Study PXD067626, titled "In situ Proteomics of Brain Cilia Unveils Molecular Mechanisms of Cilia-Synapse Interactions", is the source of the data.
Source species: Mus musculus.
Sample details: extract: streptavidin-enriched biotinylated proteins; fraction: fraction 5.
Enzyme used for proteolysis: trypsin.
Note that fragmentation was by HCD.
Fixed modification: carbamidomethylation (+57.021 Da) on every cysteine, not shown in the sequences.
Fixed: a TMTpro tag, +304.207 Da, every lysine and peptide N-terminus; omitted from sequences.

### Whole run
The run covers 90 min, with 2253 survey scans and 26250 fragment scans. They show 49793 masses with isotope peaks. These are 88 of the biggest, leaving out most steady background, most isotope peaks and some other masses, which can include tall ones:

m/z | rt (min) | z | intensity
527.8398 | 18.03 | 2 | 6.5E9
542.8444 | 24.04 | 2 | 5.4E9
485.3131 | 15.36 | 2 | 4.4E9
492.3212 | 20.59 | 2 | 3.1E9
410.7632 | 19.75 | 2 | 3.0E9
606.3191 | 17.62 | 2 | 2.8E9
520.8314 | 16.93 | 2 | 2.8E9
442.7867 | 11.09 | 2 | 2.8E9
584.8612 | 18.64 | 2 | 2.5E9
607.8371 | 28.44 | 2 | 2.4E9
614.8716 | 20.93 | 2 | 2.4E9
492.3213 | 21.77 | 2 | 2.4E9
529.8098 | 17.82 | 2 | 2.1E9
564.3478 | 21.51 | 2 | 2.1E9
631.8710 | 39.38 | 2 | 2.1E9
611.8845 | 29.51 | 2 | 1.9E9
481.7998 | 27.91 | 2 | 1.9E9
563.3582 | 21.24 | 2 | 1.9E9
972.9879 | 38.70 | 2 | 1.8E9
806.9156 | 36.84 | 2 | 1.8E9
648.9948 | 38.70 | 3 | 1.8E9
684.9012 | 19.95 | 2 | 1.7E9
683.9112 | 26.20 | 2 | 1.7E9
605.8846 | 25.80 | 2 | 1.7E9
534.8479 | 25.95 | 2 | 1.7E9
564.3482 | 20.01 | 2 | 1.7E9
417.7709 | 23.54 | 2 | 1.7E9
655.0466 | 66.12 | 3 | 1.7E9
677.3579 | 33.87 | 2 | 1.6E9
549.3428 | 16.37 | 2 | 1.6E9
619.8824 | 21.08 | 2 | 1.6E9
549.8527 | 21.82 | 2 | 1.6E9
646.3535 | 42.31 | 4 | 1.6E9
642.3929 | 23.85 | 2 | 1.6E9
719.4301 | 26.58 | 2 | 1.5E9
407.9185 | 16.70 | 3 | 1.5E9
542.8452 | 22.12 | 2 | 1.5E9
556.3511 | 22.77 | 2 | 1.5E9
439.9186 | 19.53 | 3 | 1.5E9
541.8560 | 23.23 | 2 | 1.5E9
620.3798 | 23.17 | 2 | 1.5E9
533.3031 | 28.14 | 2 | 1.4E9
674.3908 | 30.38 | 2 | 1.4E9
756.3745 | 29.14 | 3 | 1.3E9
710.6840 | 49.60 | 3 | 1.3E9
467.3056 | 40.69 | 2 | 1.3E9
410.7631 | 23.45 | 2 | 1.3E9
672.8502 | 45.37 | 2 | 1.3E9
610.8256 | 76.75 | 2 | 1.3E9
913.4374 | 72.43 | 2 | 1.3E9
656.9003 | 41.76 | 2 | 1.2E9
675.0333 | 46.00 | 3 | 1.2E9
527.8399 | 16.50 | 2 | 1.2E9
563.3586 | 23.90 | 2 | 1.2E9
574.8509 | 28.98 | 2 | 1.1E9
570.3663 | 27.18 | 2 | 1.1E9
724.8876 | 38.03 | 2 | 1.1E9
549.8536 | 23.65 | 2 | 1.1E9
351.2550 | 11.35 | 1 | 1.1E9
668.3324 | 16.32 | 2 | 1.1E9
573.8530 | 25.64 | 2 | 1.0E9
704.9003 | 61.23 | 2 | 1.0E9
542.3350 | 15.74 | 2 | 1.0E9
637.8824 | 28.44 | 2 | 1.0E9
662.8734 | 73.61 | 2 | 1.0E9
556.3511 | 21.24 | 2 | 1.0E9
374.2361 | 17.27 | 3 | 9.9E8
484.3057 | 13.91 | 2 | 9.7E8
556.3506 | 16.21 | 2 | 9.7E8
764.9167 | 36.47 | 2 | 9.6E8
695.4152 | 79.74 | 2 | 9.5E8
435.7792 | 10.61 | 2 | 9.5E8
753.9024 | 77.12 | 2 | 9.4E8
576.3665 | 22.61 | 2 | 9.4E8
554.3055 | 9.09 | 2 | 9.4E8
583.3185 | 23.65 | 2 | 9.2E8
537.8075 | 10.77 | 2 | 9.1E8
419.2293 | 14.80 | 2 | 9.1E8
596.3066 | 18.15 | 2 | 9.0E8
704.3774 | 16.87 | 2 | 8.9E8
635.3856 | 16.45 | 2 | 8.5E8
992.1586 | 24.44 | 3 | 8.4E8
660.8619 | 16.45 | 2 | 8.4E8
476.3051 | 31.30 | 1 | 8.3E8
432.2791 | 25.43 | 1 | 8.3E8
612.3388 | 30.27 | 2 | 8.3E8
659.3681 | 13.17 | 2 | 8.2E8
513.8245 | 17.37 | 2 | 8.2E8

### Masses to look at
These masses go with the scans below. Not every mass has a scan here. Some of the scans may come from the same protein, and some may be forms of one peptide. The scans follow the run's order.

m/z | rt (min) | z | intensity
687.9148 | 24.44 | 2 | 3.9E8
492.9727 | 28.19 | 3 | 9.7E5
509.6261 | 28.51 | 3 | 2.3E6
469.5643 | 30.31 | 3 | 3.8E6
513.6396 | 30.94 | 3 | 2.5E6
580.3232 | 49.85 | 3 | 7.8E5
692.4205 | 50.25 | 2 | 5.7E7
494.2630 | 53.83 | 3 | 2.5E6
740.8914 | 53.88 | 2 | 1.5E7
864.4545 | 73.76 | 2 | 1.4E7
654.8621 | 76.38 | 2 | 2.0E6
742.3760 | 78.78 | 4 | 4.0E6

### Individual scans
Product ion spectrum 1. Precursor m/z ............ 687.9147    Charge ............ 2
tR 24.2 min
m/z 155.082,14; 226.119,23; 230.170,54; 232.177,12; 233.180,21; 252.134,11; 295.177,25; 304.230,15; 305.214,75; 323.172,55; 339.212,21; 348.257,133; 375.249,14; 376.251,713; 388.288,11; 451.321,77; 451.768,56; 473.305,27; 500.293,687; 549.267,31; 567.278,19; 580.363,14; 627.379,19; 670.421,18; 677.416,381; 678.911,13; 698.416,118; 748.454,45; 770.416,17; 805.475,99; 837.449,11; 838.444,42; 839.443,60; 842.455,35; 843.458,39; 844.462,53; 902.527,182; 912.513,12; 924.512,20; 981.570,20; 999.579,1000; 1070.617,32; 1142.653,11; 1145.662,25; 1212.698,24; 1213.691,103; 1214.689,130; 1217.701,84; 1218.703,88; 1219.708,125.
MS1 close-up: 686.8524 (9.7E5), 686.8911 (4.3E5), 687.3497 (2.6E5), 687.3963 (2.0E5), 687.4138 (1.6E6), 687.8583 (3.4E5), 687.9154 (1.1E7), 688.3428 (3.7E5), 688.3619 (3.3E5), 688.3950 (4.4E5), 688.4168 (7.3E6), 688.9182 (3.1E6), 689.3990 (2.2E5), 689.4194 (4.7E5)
Candidate: APPGAPEK
ID confidence: secure
Interpreted peaks: 999.58 -> y7 | 376.25 -> b1 | 500.29 -> y7^2 | 677.42 -> y3 | 902.53 -> y6 | 348.26 -> a1 | 698.42 -> b5 | 805.48 -> y5 | 451.32 -> y1 | 305.21 -> tag ion | 451.77 -> y6^2 | 323.17 -> internal PPGA | 748.45 -> y4 | 549.27 -> internal PPGAPE | 473.31 -> b2 | 226.12 -> internal PGA | 981.57 -> y7-H2O | 924.51 -> b7 | 627.38 -> b4 | 670.42 -> a5 | 155.08 -> internal PG | 580.36 -> y2 | 678.91 -> precursor-H2O^2 | 252.13 -> internal PPG

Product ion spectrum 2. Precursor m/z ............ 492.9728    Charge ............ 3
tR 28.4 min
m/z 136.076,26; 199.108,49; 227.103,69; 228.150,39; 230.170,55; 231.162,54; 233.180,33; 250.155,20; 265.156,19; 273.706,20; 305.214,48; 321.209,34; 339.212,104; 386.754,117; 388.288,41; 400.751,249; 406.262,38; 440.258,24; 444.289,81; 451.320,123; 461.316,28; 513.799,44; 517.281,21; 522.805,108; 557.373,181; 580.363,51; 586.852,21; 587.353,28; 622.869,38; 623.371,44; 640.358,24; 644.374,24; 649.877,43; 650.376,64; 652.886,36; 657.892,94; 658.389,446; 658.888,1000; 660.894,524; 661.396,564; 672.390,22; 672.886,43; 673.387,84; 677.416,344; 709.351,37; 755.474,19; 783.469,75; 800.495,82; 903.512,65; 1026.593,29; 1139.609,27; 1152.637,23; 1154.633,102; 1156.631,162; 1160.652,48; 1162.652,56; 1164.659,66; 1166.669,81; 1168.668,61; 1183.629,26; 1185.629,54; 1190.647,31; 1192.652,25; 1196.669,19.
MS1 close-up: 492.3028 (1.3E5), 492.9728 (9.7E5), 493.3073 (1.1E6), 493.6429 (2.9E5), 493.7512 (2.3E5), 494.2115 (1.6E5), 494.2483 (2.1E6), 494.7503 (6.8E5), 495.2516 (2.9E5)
Candidate: RIPEPEK
ID confidence: secure
Interpreted peaks: 677.42 -> y3 | 400.75 -> b4^2 | 557.37 -> b2-NH3 | 451.32 -> y1 | 339.21 -> y3^2 | 800.50 -> b4 | 783.47 -> b4-NH3 | 903.51 -> y5 | 231.16 -> b1^2 | 580.36 -> y2 | 305.21 -> tag ion | 513.80 -> b6^2 | 1026.59 -> b6 | 461.32 -> b1

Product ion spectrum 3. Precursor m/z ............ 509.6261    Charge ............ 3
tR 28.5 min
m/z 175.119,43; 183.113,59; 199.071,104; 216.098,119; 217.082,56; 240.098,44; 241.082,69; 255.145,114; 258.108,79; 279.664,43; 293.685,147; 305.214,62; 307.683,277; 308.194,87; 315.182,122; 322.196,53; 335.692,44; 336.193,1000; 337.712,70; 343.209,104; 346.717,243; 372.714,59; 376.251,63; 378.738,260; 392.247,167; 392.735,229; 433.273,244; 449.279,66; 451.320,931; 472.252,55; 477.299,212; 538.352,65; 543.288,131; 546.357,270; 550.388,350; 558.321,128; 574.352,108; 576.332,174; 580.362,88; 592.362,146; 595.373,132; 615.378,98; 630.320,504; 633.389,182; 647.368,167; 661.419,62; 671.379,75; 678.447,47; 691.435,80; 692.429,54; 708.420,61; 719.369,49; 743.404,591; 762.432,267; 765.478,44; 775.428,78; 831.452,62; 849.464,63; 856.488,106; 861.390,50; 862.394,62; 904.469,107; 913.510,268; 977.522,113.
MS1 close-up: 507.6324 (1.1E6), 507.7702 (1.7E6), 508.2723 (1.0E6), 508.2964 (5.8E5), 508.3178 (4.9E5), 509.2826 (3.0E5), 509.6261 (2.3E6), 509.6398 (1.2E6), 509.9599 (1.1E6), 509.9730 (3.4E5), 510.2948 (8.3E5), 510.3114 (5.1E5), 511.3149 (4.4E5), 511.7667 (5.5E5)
Candidate: ATHGILSAEAPR
ID confidence: secure
Interpreted peaks: 336.19 -> b4^2 | 743.40 -> y7 | 630.32 -> y6 | 307.68 -> b3^2 | 913.51 -> y9 | 392.74 -> b5^2 | 477.30 -> b2 | 543.29 -> y5 | 255.15 -> y2-NH3 | 856.49 -> y8 | 343.21 -> y3 | 671.38 -> b4 | 449.28 -> b6^2 | 376.25 -> b1 | 305.21 -> tag ion | 472.25 -> y4 | 175.12 -> y1

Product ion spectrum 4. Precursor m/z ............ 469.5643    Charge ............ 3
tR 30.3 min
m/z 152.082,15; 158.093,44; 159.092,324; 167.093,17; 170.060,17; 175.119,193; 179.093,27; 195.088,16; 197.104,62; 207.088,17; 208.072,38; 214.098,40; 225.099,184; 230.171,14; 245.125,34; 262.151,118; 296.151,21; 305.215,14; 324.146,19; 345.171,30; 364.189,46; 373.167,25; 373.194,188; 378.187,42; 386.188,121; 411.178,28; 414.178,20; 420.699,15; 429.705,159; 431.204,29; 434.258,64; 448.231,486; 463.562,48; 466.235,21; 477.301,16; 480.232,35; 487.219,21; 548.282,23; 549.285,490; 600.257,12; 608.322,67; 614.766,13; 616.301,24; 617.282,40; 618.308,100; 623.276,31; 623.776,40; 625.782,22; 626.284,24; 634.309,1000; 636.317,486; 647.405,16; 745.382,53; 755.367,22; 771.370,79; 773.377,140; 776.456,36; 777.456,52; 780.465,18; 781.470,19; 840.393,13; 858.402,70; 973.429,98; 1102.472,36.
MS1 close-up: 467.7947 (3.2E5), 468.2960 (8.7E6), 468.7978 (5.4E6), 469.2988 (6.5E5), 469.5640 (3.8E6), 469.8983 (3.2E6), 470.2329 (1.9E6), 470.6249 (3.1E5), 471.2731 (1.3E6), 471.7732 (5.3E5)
Candidate: EDSHWWSR
ID confidence: secure
Interpreted peaks: 634.31 -> y4 | 549.29 -> b2 | 448.23 -> y3 | 636.32 -> b3 | 159.09 -> imm(W) | 175.12 -> y1 | 225.10 -> internal SH | 429.71 -> y6^2 | 773.38 -> b4 | 386.19 -> y5^2 | 262.15 -> y2 | 618.31 -> b3-H2O | 973.43 -> y7 | 771.37 -> y5 | 858.40 -> y6 | 608.32 -> a3 | 434.26 -> b1 | 197.10 -> internal SH-CO | 745.38 -> a4 | 463.56 -> precursor-H2O^3 | 158.09 -> y1-NH3 | 378.19 -> b4-H2O^2 | 617.28 -> y4-NH3 | 480.23 -> b5^2 | 245.13 -> y2-NH3 | 345.17 -> internal WW-CO | 431.20 -> y3-NH3 | 411.18 -> internal SHW | 373.17 -> internal WW | 616.30 -> y4-H2O | 755.37 -> b4-H2O | 487.22 -> y7^2 | 296.15 -> internal HW-CO | 324.15 -> internal HW | 207.09 -> internal SH-H2O | 420.70 -> y6-H2O^2 | 305.22 -> tag ion | 840.39 -> y6-H2O

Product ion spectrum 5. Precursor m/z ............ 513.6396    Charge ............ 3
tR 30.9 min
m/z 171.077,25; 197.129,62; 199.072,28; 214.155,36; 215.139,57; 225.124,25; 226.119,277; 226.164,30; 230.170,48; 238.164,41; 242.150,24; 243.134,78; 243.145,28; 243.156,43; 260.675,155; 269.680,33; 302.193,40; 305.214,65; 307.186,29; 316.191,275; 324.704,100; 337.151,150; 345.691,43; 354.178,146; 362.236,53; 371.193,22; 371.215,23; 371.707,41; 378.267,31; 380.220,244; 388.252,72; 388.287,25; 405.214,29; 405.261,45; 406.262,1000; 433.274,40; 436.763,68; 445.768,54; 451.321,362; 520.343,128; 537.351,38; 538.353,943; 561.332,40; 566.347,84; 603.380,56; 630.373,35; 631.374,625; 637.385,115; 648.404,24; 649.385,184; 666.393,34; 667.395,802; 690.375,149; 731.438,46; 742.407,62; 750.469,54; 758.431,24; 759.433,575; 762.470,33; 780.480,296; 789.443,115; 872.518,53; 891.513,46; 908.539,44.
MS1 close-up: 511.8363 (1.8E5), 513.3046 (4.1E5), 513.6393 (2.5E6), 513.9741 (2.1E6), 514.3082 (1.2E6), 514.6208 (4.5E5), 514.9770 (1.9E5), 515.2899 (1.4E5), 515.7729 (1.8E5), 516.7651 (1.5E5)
Candidate: TPQQLESK
ID confidence: secure
Interpreted peaks: 406.26 -> b1 | 538.35 -> y2 | 667.40 -> y3 | 631.37 -> b3 | 759.43 -> b4 | 451.32 -> y1 | 780.48 -> y4 | 226.12 -> internal PQ | 649.39 -> y3-H2O | 260.68 -> y2-H2O^2 | 354.18 -> internal PQQ | 520.34 -> y2-H2O | 243.13 -> internal LE | 305.21 -> tag ion | 742.41 -> b4-NH3 | 215.14 -> internal LE-CO | 603.38 -> a3 | 445.77 -> y5-H2O^2 | 872.52 -> b5 | 731.44 -> a4 | 891.51 -> y5-NH3 | 908.54 -> y5 | 214.16 -> internal QL-CO | 762.47 -> y4-H2O | 269.68 -> y2^2 | 378.27 -> a1 | 226.16 -> y1^2 | 225.12 -> internal LE-H2O | 242.15 -> internal QL | 371.19 -> internal QLE

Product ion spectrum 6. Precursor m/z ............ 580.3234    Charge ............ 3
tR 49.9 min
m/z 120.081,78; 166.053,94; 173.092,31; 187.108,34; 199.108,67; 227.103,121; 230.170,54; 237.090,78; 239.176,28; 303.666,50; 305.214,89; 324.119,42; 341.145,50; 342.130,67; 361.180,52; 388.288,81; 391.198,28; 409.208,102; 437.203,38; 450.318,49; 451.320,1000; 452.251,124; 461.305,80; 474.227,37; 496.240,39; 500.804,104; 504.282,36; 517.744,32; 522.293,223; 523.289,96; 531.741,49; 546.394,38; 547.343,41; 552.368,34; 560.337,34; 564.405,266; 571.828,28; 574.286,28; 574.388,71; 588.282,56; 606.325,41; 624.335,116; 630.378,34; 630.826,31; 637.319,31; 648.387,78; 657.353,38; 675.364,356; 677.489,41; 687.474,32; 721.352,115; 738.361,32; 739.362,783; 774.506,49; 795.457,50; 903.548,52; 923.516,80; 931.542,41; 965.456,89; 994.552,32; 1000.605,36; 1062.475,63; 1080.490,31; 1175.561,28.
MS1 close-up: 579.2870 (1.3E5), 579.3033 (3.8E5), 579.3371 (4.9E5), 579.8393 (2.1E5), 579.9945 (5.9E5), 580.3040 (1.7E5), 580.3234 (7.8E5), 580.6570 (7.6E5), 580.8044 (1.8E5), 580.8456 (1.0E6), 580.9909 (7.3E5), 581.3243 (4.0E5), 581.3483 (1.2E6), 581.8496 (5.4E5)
Candidate: M(+15.99)ATDPEN(-17.03)IIK
ID confidence: probable
Interpreted peaks: 451.32 -> y1 | 739.36 -> b4 | 675.36 -> b4-CH4SO | 564.41 -> y2 | 452.25 -> b1 | 227.10 -> internal PE | 624.34 -> b3 | 721.35 -> b4-H2O | 500.80 -> y6^2 | 523.29 -> b2 | 965.46 -> b6 | 305.21 -> tag ion | 342.13 -> internal DPE | 199.11 -> internal PE-CO | 1062.48 -> b7 | 903.55 -> y5 | 774.51 -> y4 | 324.12 -> internal PEN(-17.03) | 606.33 -> b3-H2O | 677.49 -> y3 | 437.20 -> internal PEN(-17.03)I | 546.39 -> y2-H2O | 1000.61 -> y6 | 560.34 -> b3-CH4SO | 173.09 -> internal AT | 1175.56 -> b8

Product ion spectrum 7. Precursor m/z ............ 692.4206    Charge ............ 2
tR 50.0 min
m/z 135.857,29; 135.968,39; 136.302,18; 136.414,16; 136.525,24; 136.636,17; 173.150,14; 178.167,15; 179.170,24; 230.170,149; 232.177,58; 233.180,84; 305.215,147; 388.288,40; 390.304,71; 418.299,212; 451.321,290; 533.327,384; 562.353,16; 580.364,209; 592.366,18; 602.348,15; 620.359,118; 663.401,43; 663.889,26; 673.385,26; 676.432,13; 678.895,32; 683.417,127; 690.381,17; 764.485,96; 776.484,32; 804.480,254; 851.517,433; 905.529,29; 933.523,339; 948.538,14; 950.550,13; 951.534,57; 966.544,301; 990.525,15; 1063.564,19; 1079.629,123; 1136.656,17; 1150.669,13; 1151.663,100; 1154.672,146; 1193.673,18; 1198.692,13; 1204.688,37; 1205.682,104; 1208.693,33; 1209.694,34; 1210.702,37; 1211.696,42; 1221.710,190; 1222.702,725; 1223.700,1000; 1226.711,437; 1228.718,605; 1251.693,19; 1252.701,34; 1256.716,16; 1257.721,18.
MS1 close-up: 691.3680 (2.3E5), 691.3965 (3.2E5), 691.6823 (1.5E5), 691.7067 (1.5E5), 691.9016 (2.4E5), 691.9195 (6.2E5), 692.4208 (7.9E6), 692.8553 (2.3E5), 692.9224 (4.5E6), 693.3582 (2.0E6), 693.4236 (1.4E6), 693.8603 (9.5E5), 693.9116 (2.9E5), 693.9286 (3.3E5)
Candidate: LDSALEK
ID confidence: probable
Interpreted peaks: 851.52 -> y5 | 533.33 -> b2 | 933.52 -> b6 | 966.54 -> y6 | 451.32 -> y1 | 804.48 -> b5 | 418.30 -> b1 | 580.36 -> y2 | 305.22 -> tag ion | 683.42 -> precursor-H2O^2 | 620.36 -> b3 | 764.49 -> y4 | 390.30 -> a1 | 776.48 -> a5 | 905.53 -> a6 | 673.39 -> b4-H2O | 592.37 -> a3 | 562.35 -> y2-H2O | 602.35 -> b3-H2O | 948.54 -> y6-H2O

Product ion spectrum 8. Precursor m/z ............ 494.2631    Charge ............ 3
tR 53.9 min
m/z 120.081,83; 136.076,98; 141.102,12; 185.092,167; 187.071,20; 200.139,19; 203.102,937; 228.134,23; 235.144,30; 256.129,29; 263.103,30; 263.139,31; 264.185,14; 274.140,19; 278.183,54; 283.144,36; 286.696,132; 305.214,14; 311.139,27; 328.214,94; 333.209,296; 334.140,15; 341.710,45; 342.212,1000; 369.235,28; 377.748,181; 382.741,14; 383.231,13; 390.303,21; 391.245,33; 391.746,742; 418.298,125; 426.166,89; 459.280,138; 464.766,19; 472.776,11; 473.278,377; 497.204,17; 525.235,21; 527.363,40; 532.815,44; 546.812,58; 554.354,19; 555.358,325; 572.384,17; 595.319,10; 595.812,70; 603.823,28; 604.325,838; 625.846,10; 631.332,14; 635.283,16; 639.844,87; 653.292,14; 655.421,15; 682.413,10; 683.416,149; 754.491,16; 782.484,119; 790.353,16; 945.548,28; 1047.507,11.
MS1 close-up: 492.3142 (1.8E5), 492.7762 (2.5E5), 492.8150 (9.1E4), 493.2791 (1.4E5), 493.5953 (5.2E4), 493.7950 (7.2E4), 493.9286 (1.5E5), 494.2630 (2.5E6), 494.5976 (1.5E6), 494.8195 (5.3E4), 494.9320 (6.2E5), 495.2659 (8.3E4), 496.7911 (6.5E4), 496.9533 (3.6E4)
Candidate: LHQVYFDAPS
ID confidence: secure
Interpreted peaks: 342.21 -> b3^2 | 203.10 -> y2 | 604.33 -> b7^2 | 391.75 -> b4^2 | 473.28 -> b5^2 | 555.36 -> b2 | 333.21 -> b3-H2O^2 | 185.09 -> y2-H2O | 683.42 -> b3 | 418.30 -> b1 | 782.48 -> b4 | 136.08 -> imm(Y) | 426.17 -> internal YFD | 639.84 -> b8^2 | 120.08 -> imm(F) | 595.81 -> b7-NH3^2 | 546.81 -> b6^2 | 278.18 -> b2^2 | 527.36 -> a2 | 283.14 -> internal YF-CO | 263.14 -> internal VY | 235.14 -> internal VY-CO | 263.10 -> internal FD | 256.13 -> y3-H2O | 945.55 -> b5 | 311.14 -> internal YF | 228.13 -> internal QV | 525.24 -> internal VYFD | 390.30 -> a1 | 187.07 -> internal DA | 200.14 -> internal QV-CO | 464.77 -> b5-NH3^2 | 274.14 -> y3 | 497.20 -> internal YFDA | 754.49 -> a4 | 334.14 -> internal FDA | 655.42 -> a3 | 631.33 -> b8-NH3^2 | 382.74 -> b4-H2O^2 | 305.21 -> tag ion | 383.23 -> b4-NH3^2 | 595.32 -> b7-H2O^2

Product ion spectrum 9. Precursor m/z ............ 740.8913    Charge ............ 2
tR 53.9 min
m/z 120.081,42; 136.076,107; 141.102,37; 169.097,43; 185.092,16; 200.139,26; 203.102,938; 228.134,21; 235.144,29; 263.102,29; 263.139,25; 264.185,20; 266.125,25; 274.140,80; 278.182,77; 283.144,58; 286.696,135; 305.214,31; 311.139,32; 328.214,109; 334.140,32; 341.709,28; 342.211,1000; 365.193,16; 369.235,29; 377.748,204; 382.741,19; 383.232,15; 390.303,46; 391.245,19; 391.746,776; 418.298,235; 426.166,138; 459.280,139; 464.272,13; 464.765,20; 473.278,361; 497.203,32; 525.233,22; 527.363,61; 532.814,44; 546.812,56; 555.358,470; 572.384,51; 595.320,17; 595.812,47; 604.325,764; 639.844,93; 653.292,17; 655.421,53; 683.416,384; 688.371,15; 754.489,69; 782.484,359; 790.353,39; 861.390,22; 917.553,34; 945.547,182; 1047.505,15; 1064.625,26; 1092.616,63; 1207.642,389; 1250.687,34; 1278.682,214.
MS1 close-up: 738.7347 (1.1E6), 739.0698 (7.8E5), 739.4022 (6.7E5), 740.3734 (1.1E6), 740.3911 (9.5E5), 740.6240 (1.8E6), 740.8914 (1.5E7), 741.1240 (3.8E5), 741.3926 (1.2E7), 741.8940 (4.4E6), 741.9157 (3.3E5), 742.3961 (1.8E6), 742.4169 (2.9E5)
The same neutral mass as scan 8, in a different charge state and at about the same time. Recurring here: that scan's b4, b5, b5^2, b6^2, b7^2, b8^2, y2 and y3.
Candidate: LHQVYFDAPS
ID confidence: secure
Interpreted peaks: 203.10 -> y2 | 604.33 -> b7^2 | 555.36 -> b2 | 1207.64 -> b7 | 683.42 -> b3 | 473.28 -> b5^2 | 782.48 -> b4 | 418.30 -> b1 | 1278.68 -> b8 | 945.55 -> b5 | 426.17 -> internal YFD | 136.08 -> imm(Y) | 639.84 -> b8^2 | 274.14 -> y3 | 754.49 -> a4 | 1092.62 -> b6 | 527.36 -> a2 | 283.14 -> internal YF-CO | 546.81 -> b6^2 | 655.42 -> a3 | 595.81 -> b7-NH3^2 | 390.30 -> a1 | 169.10 -> internal AP | 120.08 -> imm(F) | 141.10 -> internal AP-CO | 917.55 -> a5 | 1250.69 -> a8 | 311.14 -> internal YF | 334.14 -> internal FDA | 497.20 -> internal YFDA | 305.21 -> tag ion | 235.14 -> internal VY-CO | 263.10 -> internal FD | 200.14 -> internal QV-CO | 1064.63 -> a6 | 266.13 -> internal HQ | 263.14 -> internal VY | 525.23 -> internal VYFD | 228.13 -> internal QV | 464.77 -> b5-NH3^2 | 595.32 -> b7-H2O^2 | 185.09 -> y2-H2O | 365.19 -> internal HQV | 688.37 -> b9^2 | 464.27 -> b5-H2O^2

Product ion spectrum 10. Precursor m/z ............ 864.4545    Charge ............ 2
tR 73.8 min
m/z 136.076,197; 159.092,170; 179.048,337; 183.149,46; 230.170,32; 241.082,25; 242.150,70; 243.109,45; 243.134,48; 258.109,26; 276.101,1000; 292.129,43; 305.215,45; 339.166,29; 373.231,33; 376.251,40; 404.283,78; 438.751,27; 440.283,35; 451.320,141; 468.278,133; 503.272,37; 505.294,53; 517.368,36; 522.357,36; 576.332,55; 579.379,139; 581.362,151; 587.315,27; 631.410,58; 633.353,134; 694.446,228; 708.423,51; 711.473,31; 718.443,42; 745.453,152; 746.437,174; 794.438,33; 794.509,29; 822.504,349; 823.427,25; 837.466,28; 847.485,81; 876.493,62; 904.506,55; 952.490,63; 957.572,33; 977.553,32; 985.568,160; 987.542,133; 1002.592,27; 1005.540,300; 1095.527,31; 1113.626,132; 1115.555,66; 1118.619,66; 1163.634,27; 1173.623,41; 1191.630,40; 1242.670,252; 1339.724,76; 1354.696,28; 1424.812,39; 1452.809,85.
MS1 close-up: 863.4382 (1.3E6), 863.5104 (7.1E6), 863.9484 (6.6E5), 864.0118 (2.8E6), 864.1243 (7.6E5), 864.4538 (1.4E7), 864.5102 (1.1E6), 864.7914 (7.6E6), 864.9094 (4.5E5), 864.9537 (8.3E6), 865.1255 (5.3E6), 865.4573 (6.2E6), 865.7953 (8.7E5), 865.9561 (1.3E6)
Candidate: YLLQYQEPIPC
ID confidence: secure
Interpreted peaks: 276.10 -> y2 | 822.50 -> b4 | 179.05 -> y1 | 1242.67 -> b7 | 694.45 -> b3 | 136.08 -> imm(Y) | 985.57 -> b5 | 581.36 -> b2 | 468.28 -> b1 | 1113.63 -> b6 | 1452.81 -> b9 | 1339.72 -> b8 | 242.15 -> internal LQ | 305.22 -> tag ion | 292.13 -> internal QY | 1424.81 -> a9 | 440.28 -> a1 | 957.57 -> a5 | 794.51 -> a4 | 258.11 -> internal QE

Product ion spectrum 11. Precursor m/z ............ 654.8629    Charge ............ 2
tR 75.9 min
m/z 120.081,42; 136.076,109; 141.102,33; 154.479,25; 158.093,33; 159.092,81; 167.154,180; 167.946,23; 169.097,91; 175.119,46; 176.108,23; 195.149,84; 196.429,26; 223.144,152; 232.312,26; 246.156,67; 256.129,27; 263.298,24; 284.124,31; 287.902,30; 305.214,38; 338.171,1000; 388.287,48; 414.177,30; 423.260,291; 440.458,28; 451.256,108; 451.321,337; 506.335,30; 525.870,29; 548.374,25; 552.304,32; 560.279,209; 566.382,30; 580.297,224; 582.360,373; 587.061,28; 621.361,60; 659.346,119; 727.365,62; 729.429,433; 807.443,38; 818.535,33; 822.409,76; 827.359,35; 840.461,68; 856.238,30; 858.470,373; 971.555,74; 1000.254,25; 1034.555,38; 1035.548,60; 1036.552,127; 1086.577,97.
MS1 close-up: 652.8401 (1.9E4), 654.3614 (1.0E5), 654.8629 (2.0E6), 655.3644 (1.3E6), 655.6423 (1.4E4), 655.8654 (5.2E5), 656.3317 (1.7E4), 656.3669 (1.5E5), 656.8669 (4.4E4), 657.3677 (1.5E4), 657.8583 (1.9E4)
Candidate: unidentified

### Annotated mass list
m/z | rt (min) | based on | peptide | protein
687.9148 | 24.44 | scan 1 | APPGAPEK | Syp
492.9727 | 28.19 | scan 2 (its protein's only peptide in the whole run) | RIPEPEK | Fmnl1 (rests on one peptide)
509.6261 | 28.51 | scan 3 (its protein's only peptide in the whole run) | ATHGILSAEAPR | Prpsap1 (rests on one peptide)
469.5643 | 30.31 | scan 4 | EDSHWWSR | Afg3l2
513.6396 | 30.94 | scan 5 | TPQQLESK | Eif5b
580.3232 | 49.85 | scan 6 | M(+15.99)ATDPEN(-17.03)IIK | Syp
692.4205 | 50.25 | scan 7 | LDSALEK | Afg3l2
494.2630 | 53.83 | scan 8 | LHQVYFDAPS | Syp
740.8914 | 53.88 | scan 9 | LHQVYFDAPS | Syp
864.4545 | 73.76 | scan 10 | YLLQYQEPIPC | Psma4
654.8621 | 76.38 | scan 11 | not assigned | -
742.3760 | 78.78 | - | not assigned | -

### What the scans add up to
- Scans 1, 6, 8 and 9: 3 peptides of Synaptophysin (Syp, Q62277). These scans cover residues 77-86, 170-179 and 236-243 of its 314 residues.
- Scans 4 and 7: 2 peptides of Mitochondrial inner membrane m-AAA protease component AFG3L2 (Afg3l2, Q8JZQ2). These scans cover residues 122-129 and 495-501 of its 802 residues.